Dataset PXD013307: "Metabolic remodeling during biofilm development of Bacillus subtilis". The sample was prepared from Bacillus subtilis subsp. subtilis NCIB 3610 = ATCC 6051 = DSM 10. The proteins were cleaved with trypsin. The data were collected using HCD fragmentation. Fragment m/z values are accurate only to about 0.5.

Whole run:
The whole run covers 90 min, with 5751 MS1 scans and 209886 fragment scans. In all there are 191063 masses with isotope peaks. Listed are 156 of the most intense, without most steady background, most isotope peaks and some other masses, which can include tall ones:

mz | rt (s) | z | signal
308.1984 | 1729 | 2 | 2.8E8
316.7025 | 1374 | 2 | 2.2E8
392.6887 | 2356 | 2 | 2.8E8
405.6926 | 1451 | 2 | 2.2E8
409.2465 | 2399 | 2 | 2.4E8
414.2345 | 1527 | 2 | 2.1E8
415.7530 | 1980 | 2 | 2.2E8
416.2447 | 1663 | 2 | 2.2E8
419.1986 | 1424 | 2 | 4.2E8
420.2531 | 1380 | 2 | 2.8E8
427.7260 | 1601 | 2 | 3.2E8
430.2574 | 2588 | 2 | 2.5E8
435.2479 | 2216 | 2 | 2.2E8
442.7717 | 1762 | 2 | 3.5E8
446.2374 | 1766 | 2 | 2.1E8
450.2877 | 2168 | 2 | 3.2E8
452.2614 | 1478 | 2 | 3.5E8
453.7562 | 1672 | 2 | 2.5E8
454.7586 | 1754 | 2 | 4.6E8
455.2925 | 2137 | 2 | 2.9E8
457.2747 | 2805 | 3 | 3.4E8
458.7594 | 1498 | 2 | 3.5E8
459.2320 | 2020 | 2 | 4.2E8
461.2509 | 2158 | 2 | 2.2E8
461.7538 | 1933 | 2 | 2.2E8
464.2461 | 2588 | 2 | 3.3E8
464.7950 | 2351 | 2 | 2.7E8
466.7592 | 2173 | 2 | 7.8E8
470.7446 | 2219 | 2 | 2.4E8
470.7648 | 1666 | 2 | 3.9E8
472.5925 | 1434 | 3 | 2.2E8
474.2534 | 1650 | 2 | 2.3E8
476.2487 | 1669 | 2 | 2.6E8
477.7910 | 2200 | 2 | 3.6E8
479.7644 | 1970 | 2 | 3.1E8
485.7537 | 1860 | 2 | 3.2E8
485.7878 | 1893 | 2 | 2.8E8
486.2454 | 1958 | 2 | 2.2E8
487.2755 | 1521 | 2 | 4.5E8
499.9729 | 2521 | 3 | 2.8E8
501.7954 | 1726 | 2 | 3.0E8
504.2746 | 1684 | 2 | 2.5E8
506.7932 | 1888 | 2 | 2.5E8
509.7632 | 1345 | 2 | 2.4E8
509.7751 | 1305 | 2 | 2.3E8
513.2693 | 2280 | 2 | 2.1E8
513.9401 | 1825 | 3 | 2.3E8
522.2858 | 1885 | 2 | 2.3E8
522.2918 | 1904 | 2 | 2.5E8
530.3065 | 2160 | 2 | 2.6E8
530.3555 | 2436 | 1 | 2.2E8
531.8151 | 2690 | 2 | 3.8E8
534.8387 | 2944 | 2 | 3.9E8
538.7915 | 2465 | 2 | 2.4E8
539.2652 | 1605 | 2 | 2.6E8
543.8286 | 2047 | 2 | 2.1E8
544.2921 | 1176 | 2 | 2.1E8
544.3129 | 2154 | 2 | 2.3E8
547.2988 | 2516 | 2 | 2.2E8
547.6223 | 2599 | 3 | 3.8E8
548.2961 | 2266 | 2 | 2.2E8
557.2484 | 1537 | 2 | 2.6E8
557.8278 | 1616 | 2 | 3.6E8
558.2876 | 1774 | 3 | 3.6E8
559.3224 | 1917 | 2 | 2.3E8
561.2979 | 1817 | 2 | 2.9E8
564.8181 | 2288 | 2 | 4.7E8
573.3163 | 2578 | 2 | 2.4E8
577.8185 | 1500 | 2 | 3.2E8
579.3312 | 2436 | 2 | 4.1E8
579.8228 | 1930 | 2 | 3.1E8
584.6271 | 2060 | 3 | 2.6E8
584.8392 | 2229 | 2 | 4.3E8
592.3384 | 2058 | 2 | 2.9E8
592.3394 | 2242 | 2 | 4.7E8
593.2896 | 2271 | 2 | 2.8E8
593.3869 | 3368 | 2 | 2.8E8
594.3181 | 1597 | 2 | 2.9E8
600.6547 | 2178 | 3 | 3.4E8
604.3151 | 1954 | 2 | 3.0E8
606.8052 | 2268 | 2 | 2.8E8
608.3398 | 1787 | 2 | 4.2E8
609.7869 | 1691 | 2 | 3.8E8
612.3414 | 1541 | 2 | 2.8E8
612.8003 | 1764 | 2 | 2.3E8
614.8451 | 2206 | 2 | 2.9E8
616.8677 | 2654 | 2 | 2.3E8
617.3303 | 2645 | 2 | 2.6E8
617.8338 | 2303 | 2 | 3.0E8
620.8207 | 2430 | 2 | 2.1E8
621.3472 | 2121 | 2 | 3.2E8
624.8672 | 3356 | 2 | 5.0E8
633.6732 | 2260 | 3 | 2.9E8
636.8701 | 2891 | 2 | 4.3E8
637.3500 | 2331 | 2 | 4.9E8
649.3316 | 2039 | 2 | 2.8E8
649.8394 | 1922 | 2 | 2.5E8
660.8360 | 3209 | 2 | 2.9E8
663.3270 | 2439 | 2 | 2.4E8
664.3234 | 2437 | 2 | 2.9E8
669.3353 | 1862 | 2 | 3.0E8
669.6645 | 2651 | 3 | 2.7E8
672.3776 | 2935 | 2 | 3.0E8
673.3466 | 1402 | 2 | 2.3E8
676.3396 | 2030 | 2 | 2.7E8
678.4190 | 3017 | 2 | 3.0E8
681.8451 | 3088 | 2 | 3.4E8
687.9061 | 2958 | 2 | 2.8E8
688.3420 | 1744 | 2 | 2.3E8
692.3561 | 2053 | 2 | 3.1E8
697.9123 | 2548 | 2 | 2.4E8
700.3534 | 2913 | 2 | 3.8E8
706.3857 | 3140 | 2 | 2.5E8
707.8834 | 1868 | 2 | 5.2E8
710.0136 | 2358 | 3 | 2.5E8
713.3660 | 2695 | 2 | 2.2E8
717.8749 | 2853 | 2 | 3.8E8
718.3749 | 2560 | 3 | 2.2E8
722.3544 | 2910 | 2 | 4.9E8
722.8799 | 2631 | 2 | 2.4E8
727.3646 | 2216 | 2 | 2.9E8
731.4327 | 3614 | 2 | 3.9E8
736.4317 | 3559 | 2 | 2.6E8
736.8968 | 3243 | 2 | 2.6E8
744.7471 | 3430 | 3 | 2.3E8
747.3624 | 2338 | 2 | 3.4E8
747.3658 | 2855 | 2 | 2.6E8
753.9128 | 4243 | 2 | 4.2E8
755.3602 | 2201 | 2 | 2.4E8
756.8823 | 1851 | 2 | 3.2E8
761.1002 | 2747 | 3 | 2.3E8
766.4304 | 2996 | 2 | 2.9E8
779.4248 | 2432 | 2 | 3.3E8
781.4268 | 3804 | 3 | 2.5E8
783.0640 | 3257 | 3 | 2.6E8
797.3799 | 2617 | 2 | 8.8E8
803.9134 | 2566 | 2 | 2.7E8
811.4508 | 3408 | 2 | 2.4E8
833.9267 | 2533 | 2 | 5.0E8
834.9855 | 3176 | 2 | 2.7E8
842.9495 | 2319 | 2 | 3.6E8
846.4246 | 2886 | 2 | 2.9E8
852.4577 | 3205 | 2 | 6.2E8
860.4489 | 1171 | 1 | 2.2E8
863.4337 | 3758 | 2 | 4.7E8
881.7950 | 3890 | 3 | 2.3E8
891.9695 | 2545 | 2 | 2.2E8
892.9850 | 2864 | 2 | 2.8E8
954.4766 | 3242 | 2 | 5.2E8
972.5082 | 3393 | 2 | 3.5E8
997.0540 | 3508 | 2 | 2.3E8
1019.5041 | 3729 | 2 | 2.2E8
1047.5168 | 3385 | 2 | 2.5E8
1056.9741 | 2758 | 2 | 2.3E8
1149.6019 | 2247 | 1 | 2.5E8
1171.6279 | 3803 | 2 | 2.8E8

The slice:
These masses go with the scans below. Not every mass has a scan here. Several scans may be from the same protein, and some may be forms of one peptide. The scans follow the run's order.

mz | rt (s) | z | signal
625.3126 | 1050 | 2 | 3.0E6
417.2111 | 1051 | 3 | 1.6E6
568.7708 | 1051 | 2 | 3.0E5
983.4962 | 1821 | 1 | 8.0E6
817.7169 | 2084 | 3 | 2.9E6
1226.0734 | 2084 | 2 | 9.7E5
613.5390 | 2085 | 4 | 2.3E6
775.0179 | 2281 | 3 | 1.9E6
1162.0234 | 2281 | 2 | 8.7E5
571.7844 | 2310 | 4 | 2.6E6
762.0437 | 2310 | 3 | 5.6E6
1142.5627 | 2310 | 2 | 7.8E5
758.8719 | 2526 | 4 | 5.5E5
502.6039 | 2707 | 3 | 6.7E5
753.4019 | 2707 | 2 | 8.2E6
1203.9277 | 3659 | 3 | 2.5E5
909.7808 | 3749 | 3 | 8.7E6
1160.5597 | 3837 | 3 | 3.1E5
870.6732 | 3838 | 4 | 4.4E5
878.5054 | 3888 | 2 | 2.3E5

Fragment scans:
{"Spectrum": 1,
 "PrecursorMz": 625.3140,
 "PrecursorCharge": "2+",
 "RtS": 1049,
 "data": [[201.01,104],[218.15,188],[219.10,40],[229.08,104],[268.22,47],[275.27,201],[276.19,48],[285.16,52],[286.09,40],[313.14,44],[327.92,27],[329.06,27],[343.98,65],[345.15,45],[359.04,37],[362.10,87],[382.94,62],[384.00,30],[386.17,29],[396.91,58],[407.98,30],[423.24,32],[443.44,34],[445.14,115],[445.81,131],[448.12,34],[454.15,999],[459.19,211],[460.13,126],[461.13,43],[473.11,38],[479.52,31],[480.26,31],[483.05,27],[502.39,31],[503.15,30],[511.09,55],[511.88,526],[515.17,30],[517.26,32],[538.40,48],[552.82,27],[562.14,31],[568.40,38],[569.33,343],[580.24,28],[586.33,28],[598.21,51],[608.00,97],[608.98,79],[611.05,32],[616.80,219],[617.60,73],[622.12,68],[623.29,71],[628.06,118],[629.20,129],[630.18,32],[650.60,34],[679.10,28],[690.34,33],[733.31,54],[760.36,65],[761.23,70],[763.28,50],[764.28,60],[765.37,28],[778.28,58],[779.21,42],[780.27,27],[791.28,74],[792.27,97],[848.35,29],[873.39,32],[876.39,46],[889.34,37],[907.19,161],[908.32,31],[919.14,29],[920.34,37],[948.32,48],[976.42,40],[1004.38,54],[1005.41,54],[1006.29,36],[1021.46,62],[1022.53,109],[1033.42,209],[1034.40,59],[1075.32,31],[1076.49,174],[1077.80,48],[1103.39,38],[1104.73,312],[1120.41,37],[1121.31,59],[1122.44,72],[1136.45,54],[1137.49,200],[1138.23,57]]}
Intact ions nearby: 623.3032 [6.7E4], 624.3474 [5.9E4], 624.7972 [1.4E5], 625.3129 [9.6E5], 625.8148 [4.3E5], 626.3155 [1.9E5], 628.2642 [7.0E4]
Annotation:
| m/z | ion |
|---|---|
| 218.15 | y2 |
| 275.27 | y3 |
| 362.10 | y4 |
| 459.19 | y5 |
| 778.28 | y7 |
| 1021.46 | y9 |
| 1136.45 | y10 |
| 229.08 | b2 |
| 628.06 | b5 |
| 791.28 | b6 |
| 1103.39 | b10 |
| 760.36 | y7-18 |
| 201.01 | a2 or y2-17 |
| 454.15 | b4-18 or y8^2 |
Best hit: IDDQRYPSGAK (very strong, 99%)

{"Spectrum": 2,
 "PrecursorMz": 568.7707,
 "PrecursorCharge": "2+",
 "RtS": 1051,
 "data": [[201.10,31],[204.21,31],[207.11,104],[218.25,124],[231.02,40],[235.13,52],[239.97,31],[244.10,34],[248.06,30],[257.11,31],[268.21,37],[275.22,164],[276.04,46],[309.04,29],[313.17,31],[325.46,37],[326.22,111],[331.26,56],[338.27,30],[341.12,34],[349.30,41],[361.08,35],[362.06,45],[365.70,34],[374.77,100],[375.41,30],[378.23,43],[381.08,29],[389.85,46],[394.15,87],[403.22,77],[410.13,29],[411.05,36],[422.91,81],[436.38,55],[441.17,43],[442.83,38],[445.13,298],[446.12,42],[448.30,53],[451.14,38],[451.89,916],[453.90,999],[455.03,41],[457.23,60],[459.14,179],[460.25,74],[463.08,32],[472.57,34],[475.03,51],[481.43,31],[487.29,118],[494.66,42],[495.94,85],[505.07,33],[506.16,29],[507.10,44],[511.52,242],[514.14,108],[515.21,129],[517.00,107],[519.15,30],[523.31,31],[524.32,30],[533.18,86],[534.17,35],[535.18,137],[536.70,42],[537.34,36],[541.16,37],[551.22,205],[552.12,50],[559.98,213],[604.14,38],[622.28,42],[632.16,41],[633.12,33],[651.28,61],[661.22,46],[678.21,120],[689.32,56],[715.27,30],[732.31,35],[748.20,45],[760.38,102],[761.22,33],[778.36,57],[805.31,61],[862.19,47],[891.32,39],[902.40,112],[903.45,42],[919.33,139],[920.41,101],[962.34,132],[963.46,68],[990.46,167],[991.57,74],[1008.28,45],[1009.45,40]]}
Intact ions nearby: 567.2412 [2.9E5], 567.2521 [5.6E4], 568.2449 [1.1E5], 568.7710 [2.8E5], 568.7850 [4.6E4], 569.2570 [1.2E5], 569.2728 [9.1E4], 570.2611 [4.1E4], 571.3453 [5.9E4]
Relative to scan 1, this peptide measures about 113.09 Da lighter. The two peak together, so the shorter may have broken off the longer in the ion source. The peaks in common include scan 1's y2, y3, y4, y5 and y7. Shifted by that mass: that scan's b5 to 515.21 (b4 here), b6 to 678.21 (b5 here), b10 to 990.46 (b9 here).
Annotation:
| m/z | ion |
|---|---|
| 218.25 | y2 |
| 275.22 | y3 |
| 362.06 | y4 |
| 459.14 | y5 |
| 622.28 | y6 |
| 778.36 | y7 |
| 453.90 | y8^2 |
| 511.52 | y9^2 |
| 231.02 | b2 |
| 515.21 | b4 |
| 678.21 | b5 |
| 919.33 | b8 |
| 990.46 | b9 |
| 495.94 | b9^2 |
| 760.38 | y7-18 |
| 341.12 | b3-18 |
| 661.22 | b5-17 |
| 902.40 | b8-17 |
| 487.29 | a4 |
| 559.98 | p-18^2 |
| 460.25 | y5 13C |
| 761.22 | y7-18 13C |
| 903.45 | b8-17 13C |
| 920.41 | b8 13C |
| 991.57 | b9 13C |
Best hit: DDQRYPSGAK (very strong, 99%)

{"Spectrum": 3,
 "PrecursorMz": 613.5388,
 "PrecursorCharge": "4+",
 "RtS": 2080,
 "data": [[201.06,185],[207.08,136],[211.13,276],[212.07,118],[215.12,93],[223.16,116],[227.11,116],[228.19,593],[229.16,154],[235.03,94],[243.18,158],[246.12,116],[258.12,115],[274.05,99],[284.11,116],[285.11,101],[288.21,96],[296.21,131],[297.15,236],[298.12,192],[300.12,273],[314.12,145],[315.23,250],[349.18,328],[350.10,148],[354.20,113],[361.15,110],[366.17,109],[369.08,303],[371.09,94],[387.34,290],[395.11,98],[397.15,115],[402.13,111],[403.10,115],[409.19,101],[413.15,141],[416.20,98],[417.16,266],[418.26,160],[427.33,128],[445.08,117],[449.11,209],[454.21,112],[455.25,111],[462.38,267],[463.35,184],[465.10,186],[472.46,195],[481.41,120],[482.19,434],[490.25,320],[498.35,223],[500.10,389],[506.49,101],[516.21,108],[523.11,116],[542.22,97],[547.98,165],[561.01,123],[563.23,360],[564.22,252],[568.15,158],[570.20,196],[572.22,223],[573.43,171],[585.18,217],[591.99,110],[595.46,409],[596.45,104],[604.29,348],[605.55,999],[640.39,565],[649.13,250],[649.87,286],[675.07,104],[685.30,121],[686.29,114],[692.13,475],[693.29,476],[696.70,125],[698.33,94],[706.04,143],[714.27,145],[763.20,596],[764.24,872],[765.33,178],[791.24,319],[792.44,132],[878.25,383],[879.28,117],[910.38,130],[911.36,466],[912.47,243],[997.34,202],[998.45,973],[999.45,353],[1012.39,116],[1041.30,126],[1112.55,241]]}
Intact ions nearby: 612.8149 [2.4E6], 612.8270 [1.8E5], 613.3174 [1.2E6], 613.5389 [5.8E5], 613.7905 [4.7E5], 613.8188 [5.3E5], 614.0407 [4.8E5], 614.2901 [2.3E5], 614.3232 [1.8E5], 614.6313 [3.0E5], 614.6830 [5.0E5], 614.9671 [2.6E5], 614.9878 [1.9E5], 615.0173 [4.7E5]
Annotation:
| m/z | ion |
|---|---|
| 361.15 | y3 |
| 490.25 | y4 |
| 791.24 | y6 |
| 878.25 | y7 |
| 1041.30 | y8 |
| 685.30 | y12^2 |
| 764.24 | y14^2 |
| 714.27 | b7 |
| 498.35 | b10^2 |
| 570.20 | b12^2 |
| 706.04 | b15^2 |
| 640.39 | b14-18^2 |
| 605.55 | b13^2 or y5 |
| 879.28 | y7 13C |
Best hit: KYNGGGHPLASGASIYSWDEADR (very strong, 99%)

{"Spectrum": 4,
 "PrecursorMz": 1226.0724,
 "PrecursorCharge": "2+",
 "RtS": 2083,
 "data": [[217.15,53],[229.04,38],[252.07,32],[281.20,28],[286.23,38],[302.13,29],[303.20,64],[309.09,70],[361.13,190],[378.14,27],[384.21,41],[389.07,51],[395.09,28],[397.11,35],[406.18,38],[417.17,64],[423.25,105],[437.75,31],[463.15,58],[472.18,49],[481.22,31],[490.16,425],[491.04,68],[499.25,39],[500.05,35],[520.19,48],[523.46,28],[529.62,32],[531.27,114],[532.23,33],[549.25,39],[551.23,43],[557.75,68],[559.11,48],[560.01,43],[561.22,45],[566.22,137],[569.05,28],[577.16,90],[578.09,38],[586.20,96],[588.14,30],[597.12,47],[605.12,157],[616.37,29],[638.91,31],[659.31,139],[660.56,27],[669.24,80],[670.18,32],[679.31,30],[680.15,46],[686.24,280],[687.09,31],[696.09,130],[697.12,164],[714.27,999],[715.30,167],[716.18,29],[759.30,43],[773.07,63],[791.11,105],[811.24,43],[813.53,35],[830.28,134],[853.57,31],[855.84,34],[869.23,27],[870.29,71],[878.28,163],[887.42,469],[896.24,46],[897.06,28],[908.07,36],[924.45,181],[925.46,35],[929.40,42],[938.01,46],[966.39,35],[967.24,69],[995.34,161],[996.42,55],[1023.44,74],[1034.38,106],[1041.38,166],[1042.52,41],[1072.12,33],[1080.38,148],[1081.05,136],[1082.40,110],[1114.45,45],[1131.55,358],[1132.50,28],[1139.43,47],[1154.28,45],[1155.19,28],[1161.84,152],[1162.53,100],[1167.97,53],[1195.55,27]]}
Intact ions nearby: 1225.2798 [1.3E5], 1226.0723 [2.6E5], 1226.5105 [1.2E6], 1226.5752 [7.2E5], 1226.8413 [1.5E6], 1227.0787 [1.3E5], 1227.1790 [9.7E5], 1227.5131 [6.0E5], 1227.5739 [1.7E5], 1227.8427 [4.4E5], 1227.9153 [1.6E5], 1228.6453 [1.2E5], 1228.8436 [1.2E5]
The same neutral mass as scan 3, in a different charge state and at about the same time. Recurring here: that scan's b7, y3, y4, y7 and y8.
Annotation:
| m/z | ion |
|---|---|
| 361.13 | y3 |
| 490.16 | y4 |
| 605.12 | y5 |
| 878.28 | y7 |
| 1041.38 | y8 |
| 1080.38 | y21^2 |
| 406.18 | b3 |
| 463.15 | b4 |
| 520.19 | b5 |
| 577.16 | b6 |
| 714.27 | b7 |
| 811.24 | b8 |
| 924.45 | b9 |
| 995.34 | b10 |
| 1082.40 | b11 |
| 1139.43 | b12 |
| 472.18 | y4-18 |
| 588.14 | y5-17 |
| 389.07 | b3-17 |
| 559.11 | b6-18 |
| 378.14 | a3 |
| 549.25 | a6 |
| 686.24 | a7 |
| 491.04 | y4 13C |
| 578.09 | b6 13C |
| 715.30 | b7 13C |
| 925.46 | b9 13C |
| 996.42 | b10 13C |
| 1042.52 | y8 13C |
Best hit: KYNGGGHPLASGASIYSWDEADR (very strong, 99%)

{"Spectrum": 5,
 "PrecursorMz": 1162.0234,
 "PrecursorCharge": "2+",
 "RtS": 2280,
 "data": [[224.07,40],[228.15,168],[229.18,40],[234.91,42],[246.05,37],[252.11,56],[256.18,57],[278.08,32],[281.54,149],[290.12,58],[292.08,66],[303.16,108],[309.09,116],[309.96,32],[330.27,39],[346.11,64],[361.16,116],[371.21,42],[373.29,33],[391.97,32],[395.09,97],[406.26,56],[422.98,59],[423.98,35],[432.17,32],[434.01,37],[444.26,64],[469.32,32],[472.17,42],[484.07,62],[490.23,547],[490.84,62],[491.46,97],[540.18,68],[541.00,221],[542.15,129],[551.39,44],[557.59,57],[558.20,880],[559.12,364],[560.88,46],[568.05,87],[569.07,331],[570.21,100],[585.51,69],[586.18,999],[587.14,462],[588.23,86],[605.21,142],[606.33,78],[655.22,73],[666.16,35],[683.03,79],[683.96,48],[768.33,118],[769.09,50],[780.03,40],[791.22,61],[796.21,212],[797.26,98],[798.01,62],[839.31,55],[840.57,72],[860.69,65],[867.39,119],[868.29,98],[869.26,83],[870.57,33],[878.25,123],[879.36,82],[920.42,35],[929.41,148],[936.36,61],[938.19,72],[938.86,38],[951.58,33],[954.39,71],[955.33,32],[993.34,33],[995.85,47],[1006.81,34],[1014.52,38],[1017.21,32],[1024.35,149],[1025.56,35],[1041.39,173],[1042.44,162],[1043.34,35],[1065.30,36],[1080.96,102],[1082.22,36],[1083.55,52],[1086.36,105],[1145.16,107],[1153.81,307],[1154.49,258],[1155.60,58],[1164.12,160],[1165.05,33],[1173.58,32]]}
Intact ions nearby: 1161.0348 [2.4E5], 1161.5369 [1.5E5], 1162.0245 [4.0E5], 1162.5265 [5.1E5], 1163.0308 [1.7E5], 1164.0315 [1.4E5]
Compared with scan 3, this peptide measures about 128.09 Da lighter. The peaks in common include scan 3's y3, y4, y6, y7 and y8. Moved by the same mass: that scan's b7 to 586.18 (b6 here).
Annotation:
| m/z | ion |
|---|---|
| 290.12 | y2 |
| 361.16 | y3 |
| 490.23 | y4 |
| 605.21 | y5 |
| 791.22 | y6 |
| 878.25 | y7 |
| 1041.39 | y8 |
| 1154.49 | y9 |
| 1080.96 | y21^2 |
| 278.08 | b2 |
| 586.18 | b6 |
| 796.21 | b8 |
| 867.39 | b9 |
| 954.39 | b10 |
| 472.17 | y4-18 |
| 1024.35 | y8-17 |
| 432.17 | b5-17 |
| 666.16 | b7-17 |
| 936.36 | b10-18 |
| 993.34 | b11-18 |
| 558.20 | a6 |
| 655.22 | a7 |
| 768.33 | a8 |
| 839.31 | a9 |
| 1153.81 | p-17^2 |
| 587.14 | b6 13C |
| 797.26 | b8 13C |
| 879.36 | y7 13C |
| 955.33 | b10 13C |
| 1155.60 | y9 13C |
Best hit: YNGGGHPLASGASIYSWDEADR (very strong, 99%)

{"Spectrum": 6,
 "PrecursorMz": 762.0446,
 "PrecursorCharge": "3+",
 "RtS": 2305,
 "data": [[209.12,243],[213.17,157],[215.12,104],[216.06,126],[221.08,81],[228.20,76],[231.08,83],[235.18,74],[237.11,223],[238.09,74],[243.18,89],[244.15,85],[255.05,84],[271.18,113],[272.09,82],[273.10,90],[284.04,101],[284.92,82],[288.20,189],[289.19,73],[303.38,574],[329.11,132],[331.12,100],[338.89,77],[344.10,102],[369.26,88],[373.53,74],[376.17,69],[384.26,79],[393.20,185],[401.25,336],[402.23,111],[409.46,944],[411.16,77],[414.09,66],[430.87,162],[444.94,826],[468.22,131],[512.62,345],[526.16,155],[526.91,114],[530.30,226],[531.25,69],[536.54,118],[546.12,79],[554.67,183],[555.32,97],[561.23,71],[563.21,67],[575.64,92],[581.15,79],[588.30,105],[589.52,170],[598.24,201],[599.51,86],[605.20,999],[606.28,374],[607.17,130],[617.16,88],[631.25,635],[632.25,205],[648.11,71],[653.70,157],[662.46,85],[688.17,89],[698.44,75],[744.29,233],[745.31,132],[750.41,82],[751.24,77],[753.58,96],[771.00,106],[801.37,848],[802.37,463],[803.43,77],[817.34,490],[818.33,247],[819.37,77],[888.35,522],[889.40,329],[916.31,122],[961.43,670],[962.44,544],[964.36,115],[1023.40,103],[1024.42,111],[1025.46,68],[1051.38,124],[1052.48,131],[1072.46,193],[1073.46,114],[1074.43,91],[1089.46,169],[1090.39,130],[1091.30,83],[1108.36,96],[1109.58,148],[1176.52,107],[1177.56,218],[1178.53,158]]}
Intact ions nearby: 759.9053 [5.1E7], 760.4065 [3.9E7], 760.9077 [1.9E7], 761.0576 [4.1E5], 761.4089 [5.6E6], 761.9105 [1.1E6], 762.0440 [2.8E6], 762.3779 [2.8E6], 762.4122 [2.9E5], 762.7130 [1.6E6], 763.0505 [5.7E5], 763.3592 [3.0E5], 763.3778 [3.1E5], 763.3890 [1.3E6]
Annotation:
| m/z | ion |
|---|---|
| 288.20 | y2 |
| 401.25 | y3 |
| 530.30 | y4 |
| 631.25 | y5 |
| 744.29 | y6 |
| 801.37 | y7 |
| 961.43 | y8 |
| 1089.46 | y9 |
| 1176.52 | y10 |
| 617.16 | y11^2 |
| 1024.42 | y18^2 |
| 237.11 | b2 |
| 393.20 | b3 |
| 605.20 | b5 |
| 303.38 | b5^2 |
| 817.34 | b7 |
| 409.46 | b7^2 |
| 888.35 | b8 |
| 444.94 | b8^2 |
| 1051.38 | b9 |
| 526.16 | b9^2 |
| 1108.36 | b10 |
| 554.67 | b10^2 |
| 598.24 | b11^2 |
| 662.46 | b12^2 |
| 771.00 | b14^2 |
| 384.26 | y3-17 |
| 1072.46 | y9-17 |
| 376.17 | b3-17 |
| 209.12 | a2 |
| 1023.40 | a9 |
| 402.23 | y3 13C |
| 531.25 | y4 13C |
| 606.28 | b5 13C |
| 632.25 | y5 13C |
| 745.31 | y6 13C |
| 802.37 | y7 13C |
| 818.33 | b7 13C |
| 889.40 | b8 13C |
| 1073.46 | y9-17 13C |
| 1090.39 | y9 13C |
Best hit: HVRPDPDAYGSQC(cam)GLTEILR (very strong, 99%)

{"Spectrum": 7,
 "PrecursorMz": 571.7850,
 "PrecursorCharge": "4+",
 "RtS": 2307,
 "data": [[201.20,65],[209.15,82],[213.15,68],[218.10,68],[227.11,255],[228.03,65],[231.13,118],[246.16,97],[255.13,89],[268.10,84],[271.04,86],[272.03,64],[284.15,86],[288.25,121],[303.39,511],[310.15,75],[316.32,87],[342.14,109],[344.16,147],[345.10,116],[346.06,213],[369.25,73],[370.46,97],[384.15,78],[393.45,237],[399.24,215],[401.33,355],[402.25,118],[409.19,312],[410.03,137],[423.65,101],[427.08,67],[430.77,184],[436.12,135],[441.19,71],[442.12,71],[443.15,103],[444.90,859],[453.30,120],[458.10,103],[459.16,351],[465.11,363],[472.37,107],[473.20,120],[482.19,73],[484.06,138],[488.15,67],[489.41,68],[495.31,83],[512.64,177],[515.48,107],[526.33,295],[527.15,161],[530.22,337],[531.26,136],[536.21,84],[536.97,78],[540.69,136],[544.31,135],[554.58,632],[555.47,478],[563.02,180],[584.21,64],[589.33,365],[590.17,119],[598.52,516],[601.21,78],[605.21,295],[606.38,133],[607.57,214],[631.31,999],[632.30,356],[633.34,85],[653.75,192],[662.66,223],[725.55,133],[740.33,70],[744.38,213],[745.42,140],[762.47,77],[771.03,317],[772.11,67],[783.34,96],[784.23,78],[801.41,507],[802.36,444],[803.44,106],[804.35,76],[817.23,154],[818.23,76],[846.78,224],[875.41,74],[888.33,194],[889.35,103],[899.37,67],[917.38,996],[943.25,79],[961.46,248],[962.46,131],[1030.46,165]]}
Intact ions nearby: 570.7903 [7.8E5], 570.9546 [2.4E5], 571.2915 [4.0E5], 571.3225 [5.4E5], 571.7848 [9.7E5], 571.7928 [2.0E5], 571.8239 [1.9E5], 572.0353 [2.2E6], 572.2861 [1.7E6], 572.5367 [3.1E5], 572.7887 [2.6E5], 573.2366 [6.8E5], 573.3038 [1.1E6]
Same neutral mass as scan 6, in a different charge state and at about the same time. Recurring here: scan 6's b11^2, b14^2, y2, y4, y5, y6, y7 and y8.
Annotation:
| m/z | ion |
|---|---|
| 288.25 | y2 |
| 201.20 | y3^2 |
| 530.22 | y4 |
| 631.31 | y5 |
| 316.32 | y5^2 |
| 744.38 | y6 |
| 801.41 | y7 |
| 961.46 | y8 |
| 605.21 | b5 |
| 303.39 | b5^2 |
| 409.19 | b7^2 |
| 888.33 | b8 |
| 444.90 | b8^2 |
| 526.33 | b9^2 |
| 554.58 | b10^2 |
| 598.52 | b11^2 |
| 771.03 | b14^2 |
| 384.15 | y3-17 |
| 473.20 | b4-17 |
| 209.15 | a2 |
| 401.33 | y3 or y7^2 |
| 531.26 | y4 13C |
| 606.38 | b5 13C |
| 632.30 | y5 13C |
| 889.35 | b8 13C |
| 962.46 | y8 13C |
Best hit: HVRPDPDAYGSQC(cam)GLTEILR (very strong, 99%)

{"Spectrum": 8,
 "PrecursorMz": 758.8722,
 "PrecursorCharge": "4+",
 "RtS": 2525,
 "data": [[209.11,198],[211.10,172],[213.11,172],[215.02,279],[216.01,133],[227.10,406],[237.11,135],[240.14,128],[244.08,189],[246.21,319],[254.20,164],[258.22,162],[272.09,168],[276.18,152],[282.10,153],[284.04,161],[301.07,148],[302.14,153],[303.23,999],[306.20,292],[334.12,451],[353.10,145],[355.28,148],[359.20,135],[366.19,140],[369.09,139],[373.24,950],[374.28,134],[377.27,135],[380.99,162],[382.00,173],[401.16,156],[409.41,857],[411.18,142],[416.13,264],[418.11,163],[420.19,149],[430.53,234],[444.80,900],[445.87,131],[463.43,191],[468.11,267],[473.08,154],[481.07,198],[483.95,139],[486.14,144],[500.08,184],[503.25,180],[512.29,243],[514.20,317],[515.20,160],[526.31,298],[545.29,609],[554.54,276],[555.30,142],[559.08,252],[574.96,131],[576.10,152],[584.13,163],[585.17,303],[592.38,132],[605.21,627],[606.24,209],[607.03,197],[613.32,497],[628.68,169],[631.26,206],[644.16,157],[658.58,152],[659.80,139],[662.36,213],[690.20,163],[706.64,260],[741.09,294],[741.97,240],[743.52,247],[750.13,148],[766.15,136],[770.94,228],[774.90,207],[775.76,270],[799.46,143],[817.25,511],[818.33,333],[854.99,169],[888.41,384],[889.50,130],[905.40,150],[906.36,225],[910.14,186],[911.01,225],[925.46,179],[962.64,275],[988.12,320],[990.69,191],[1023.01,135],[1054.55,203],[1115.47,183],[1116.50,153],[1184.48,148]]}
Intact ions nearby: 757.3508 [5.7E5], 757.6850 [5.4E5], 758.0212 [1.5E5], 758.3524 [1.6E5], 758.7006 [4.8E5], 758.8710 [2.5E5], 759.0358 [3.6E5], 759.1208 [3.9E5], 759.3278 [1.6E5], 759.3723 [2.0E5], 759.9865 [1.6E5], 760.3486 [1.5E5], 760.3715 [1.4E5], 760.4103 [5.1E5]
Annotation:
| m/z | ion |
|---|---|
| 276.18 | y2 |
| 373.24 | y3 |
| 774.90 | y13^2 |
| 854.99 | y14^2 |
| 613.32 | y15^3 |
| 237.11 | b2 |
| 605.21 | b5 |
| 303.23 | b5^2 |
| 817.25 | b7 |
| 409.41 | b7^2 |
| 888.41 | b8 |
| 444.80 | b8^2 |
| 526.31 | b9^2 |
| 662.36 | b12^2 |
| 770.94 | b14^2 |
| 514.20 | b14^3 |
| 209.11 | a2 |
| 766.15 | y6 or y13-18^2 |
| 962.64 | y16^2 or b25^3 |
| 374.28 | y3 13C |
| 606.24 | b5 13C |
| 818.33 | b7 13C |
| 889.50 | b8 13C |
Best hit: HVRPDPDAYGSQC(cam)GLTEILRETYPEK with an M+1 precursor (very strong, 99%)

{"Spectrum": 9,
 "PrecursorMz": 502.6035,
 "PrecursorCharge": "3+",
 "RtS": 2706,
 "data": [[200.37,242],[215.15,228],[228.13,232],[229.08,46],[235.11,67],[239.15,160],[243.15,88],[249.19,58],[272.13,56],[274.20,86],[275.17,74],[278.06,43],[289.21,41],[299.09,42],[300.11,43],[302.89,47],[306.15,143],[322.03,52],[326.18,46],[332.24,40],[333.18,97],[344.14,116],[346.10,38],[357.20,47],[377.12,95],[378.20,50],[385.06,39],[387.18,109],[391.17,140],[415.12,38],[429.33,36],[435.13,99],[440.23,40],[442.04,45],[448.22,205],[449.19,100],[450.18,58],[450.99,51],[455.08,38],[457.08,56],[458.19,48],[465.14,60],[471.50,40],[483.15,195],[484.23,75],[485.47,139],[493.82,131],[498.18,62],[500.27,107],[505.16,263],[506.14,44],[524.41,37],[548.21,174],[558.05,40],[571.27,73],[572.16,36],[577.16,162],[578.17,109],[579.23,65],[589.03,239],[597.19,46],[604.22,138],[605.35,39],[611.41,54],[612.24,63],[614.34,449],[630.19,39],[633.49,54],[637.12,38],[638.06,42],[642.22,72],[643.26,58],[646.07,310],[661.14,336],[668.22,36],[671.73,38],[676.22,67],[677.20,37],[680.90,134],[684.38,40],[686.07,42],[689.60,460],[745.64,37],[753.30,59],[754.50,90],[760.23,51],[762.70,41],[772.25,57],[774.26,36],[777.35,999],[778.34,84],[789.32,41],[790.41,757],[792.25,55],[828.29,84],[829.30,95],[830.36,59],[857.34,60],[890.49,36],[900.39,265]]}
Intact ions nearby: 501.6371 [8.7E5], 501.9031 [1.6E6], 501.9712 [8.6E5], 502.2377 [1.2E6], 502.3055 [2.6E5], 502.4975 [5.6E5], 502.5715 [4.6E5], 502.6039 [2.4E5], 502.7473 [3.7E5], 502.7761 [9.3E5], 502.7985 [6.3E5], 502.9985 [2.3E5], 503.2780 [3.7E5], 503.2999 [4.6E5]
Annotation:
| m/z | ion |
|---|---|
| 333.18 | y3 |
| 448.22 | y4 |
| 505.16 | y5 |
| 604.22 | y6 |
| 774.26 | y8 |
| 272.13 | b3 |
| 385.06 | b4 |
| 498.18 | b5 |
| 661.14 | b6 |
| 789.32 | b8 |
| 215.15 | y2-17 |
| 506.14 | y5 13C |
| 605.35 | y6 13C |
Best hit: AAELIYAGIVGDTGR (strong, 90%)

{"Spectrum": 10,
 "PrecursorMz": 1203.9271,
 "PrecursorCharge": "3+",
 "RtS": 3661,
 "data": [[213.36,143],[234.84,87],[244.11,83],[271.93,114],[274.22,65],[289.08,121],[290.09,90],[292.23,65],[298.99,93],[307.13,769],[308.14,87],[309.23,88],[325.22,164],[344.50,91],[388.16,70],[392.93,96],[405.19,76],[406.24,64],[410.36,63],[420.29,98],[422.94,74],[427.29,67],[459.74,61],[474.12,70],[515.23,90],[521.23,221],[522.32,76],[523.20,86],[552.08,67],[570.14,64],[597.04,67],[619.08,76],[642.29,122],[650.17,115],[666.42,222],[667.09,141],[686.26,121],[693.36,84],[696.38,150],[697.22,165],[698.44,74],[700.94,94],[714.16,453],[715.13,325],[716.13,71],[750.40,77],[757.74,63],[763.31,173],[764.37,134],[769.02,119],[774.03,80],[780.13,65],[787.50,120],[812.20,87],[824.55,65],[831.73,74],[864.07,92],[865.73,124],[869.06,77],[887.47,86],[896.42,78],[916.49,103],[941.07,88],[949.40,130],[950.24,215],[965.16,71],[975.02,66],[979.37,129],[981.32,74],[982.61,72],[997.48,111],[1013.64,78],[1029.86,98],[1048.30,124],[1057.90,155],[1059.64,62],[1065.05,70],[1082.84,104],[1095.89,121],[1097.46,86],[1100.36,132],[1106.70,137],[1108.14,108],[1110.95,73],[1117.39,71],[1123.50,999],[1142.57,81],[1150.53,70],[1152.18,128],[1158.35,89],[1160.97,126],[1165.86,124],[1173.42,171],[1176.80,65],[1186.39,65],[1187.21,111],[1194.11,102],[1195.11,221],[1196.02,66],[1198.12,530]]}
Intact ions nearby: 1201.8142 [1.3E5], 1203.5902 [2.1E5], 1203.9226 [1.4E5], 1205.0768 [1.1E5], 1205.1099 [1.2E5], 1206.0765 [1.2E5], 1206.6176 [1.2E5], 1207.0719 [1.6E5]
Annotation:
| m/z | ion |
|---|---|
| 307.13 | y2 |
| 420.29 | y3 |
| 521.23 | y4 |
| 650.17 | y5 |
| 763.31 | y6 |
| 949.40 | y8 |
| 666.42 | y11^2 |
| 292.23 | b2 |
| 714.16 | b7 |
| 787.50 | b16^2 |
| 388.16 | b3-18 |
| 697.22 | b7-17 |
| 686.26 | a7 |
| 896.42 | a9 |
| 289.08 | y2-18 or b6^2 |
| 522.32 | y4 13C |
Best hit: KYNGGGHPLASGASIYSWDEADRILADLETLC(cam)K with an M+2 precursor (strong, 90%)

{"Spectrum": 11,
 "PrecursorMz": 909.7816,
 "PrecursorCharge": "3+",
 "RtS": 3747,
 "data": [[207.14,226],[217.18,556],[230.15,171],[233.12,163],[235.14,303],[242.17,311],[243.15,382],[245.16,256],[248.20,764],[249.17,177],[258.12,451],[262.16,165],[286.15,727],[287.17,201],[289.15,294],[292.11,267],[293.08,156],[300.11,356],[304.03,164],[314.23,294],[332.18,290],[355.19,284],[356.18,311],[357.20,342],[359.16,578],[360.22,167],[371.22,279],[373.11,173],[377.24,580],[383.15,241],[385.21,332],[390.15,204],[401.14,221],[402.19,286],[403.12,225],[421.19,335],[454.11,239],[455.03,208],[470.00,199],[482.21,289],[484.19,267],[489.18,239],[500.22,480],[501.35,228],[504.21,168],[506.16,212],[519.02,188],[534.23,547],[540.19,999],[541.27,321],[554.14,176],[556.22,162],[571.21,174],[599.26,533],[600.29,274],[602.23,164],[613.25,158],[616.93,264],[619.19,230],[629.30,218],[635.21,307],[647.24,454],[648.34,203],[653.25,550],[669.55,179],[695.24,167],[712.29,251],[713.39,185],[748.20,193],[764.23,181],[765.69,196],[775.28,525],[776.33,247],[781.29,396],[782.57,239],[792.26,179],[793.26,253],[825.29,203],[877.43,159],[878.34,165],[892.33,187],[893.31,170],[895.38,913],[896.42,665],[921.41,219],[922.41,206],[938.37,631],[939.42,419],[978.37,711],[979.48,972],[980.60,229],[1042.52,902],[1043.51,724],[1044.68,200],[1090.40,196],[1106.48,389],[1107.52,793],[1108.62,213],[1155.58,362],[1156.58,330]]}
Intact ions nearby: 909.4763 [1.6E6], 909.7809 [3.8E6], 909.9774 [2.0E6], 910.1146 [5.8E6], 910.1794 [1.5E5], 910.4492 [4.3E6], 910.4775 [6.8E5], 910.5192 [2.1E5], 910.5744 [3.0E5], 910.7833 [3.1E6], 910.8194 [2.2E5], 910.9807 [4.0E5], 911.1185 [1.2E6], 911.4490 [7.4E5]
Annotation:
| m/z | ion |
|---|---|
| 248.20 | y2 |
| 377.24 | y3 |
| 540.19 | y4 |
| 653.25 | y5 |
| 781.29 | y6 |
| 895.38 | y7 |
| 1042.52 | y8 |
| 1155.58 | y9 |
| 235.14 | b2 |
| 292.11 | b3 |
| 421.19 | b4 |
| 534.23 | b5 |
| 647.24 | b6 |
| 775.28 | b7 |
| 938.37 | b8 |
| 635.21 | b11^2 |
| 878.34 | y7-17 |
| 629.30 | b6-18 |
| 921.41 | b8-17 |
| 207.14 | a2 |
| 506.16 | a5 |
| 541.27 | y4 13C |
| 648.34 | b6 13C |
| 776.33 | b7 13C |
| 896.42 | y7 13C |
| 939.42 | b8 13C |
| 1043.51 | y8 13C |
| 1156.58 | y9 13C |
Best hit: YAGELIQYPFSSSELFNQLYETK (very strong, 99%)

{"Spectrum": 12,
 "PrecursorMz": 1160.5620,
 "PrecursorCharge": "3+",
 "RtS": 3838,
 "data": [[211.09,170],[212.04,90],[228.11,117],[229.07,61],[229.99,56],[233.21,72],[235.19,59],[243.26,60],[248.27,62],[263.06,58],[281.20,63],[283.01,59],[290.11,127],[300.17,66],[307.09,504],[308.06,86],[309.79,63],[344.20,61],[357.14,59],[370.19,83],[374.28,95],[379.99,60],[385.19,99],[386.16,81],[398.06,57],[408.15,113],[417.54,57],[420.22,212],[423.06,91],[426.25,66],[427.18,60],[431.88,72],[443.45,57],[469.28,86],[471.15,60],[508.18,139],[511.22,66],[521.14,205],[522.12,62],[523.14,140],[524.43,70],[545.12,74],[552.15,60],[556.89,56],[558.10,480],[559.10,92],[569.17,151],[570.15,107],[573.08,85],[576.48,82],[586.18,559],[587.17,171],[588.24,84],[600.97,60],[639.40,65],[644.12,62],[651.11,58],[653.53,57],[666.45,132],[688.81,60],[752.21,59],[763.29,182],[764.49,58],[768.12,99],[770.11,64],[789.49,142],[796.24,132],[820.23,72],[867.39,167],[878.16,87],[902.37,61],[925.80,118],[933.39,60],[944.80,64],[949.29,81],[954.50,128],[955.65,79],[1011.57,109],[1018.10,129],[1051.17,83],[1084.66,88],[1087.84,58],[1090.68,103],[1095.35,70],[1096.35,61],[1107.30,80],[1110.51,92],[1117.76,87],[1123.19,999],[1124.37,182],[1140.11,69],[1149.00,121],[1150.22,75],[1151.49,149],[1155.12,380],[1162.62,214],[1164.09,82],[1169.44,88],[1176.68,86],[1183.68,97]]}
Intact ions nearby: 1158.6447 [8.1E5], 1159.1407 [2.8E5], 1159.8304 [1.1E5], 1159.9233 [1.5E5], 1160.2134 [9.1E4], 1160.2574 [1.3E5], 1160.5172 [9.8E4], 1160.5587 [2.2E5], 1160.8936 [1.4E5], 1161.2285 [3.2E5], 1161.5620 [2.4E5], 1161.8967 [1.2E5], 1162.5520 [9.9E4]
Relative to scan 5, this peptide measures about 1156.63 Da heavier. Shared peaks include that scan's b6, b8, b9 and b10.
Annotation:
| m/z | ion |
|---|---|
| 307.09 | y2 |
| 420.22 | y3 |
| 521.14 | y4 |
| 763.29 | y6 |
| 949.29 | y8 |
| 1018.10 | y17^2 |
| 586.18 | b6 |
| 796.24 | b8 |
| 867.39 | b9 |
| 954.50 | b10 |
| 1169.44 | b13 |
| 290.11 | y2-17 |
| 569.17 | b6-17 |
| 1151.49 | b13-18 |
| 558.10 | a6 |
| 1011.57 | b11 or y27^3 |
| 522.12 | y4 13C |
| 587.17 | b6 13C |
| 955.65 | b10 13C |
Best hit: YNGGGHPLASGASIYSWDEADRILADLETLC(cam)K (strong, 90%)

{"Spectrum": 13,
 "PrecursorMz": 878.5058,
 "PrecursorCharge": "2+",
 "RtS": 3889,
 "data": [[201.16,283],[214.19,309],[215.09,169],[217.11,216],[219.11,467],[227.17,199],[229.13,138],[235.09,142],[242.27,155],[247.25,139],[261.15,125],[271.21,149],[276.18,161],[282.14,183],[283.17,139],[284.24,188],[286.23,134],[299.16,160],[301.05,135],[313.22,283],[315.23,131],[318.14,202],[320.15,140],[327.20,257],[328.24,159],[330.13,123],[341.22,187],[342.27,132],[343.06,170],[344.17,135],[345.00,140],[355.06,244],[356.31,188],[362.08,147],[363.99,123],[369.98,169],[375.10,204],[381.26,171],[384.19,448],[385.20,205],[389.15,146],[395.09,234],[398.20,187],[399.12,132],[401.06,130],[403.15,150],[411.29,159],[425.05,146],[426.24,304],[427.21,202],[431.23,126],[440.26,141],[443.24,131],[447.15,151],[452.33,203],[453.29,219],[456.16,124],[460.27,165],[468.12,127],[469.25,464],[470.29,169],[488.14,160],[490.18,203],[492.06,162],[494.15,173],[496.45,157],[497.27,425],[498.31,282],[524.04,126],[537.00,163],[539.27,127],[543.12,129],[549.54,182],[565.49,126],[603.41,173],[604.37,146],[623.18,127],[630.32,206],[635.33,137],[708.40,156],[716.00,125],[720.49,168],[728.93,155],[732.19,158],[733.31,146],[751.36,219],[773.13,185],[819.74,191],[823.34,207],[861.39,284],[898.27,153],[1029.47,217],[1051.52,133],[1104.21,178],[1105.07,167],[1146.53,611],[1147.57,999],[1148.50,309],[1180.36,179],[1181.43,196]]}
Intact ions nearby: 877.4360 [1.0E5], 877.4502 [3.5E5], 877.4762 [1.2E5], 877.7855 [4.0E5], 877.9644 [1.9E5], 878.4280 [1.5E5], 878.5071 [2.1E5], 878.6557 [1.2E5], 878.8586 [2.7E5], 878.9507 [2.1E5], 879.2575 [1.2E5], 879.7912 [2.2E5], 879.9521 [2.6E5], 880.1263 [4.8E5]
Annotation:
| m/z | ion |
|---|---|
| 276.18 | y2 |
| 375.10 | y3 |
| 490.18 | y4 |
| 603.41 | y5 |
| 1146.53 | y10 |
| 214.19 | b3 |
| 327.20 | b4 |
| 384.19 | b5 |
| 497.27 | b6 |
| 299.16 | a4 |
| 469.25 | a6 |
Best hit: AAALGLLPEFGLIDVEK (strong, 90%)

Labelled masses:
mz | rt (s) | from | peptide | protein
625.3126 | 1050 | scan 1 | IDDQRYPSGAK | nrnA
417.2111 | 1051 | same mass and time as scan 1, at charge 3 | IDDQRYPSGAK | nrnA
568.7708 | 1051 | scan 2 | DDQRYPSGAK | nrnA
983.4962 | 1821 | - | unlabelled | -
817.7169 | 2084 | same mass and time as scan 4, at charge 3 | KYNGGGHPLASGASIYSWDEADR | nrnA
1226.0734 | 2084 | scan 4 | KYNGGGHPLASGASIYSWDEADR | nrnA
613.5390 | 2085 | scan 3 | KYNGGGHPLASGASIYSWDEADR | nrnA
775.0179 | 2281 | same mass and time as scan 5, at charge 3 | YNGGGHPLASGASIYSWDEADR | nrnA
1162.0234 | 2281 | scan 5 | YNGGGHPLASGASIYSWDEADR | nrnA
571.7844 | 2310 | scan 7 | HVRPDPDAYGSQC(cam)GLTEILR | nrnA
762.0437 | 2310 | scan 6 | HVRPDPDAYGSQC(cam)GLTEILR | nrnA
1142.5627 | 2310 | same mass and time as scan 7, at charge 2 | HVRPDPDAYGSQC(cam)GLTEILR | nrnA
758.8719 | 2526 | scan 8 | HVRPDPDAYGSQC(cam)GLTEILRETYPEK with an M+1 precursor | nrnA
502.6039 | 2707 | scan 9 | AAELIYAGIVGDTGR | nrnA
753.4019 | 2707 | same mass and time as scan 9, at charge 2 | AAELIYAGIVGDTGR | nrnA
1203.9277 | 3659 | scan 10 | KYNGGGHPLASGASIYSWDEADRILADLETLC(cam)K with an M+2 precursor | nrnA
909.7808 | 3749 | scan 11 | YAGELIQYPFSSSELFNQLYETK | nrnA
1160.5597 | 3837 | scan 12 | YNGGGHPLASGASIYSWDEADRILADLETLC(cam)K | nrnA
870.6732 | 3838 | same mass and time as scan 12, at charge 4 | YNGGGHPLASGASIYSWDEADRILADLETLC(cam)K | nrnA
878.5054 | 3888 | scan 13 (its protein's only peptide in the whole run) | AAALGLLPEFGLIDVEK | ytlC (rests on one peptide)

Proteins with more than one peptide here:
- Scans 1, 2, 3, 4, 5, 6, 7, 8, 9, 10, 11 and 12: 10 peptides of Bifunctional oligoribonuclease and PAP phosphatase NrnA (nrnA, O34600). These scans cover residues 20-45, 87-97, 145-159, 172-194 and 278-310 of its 313 residues.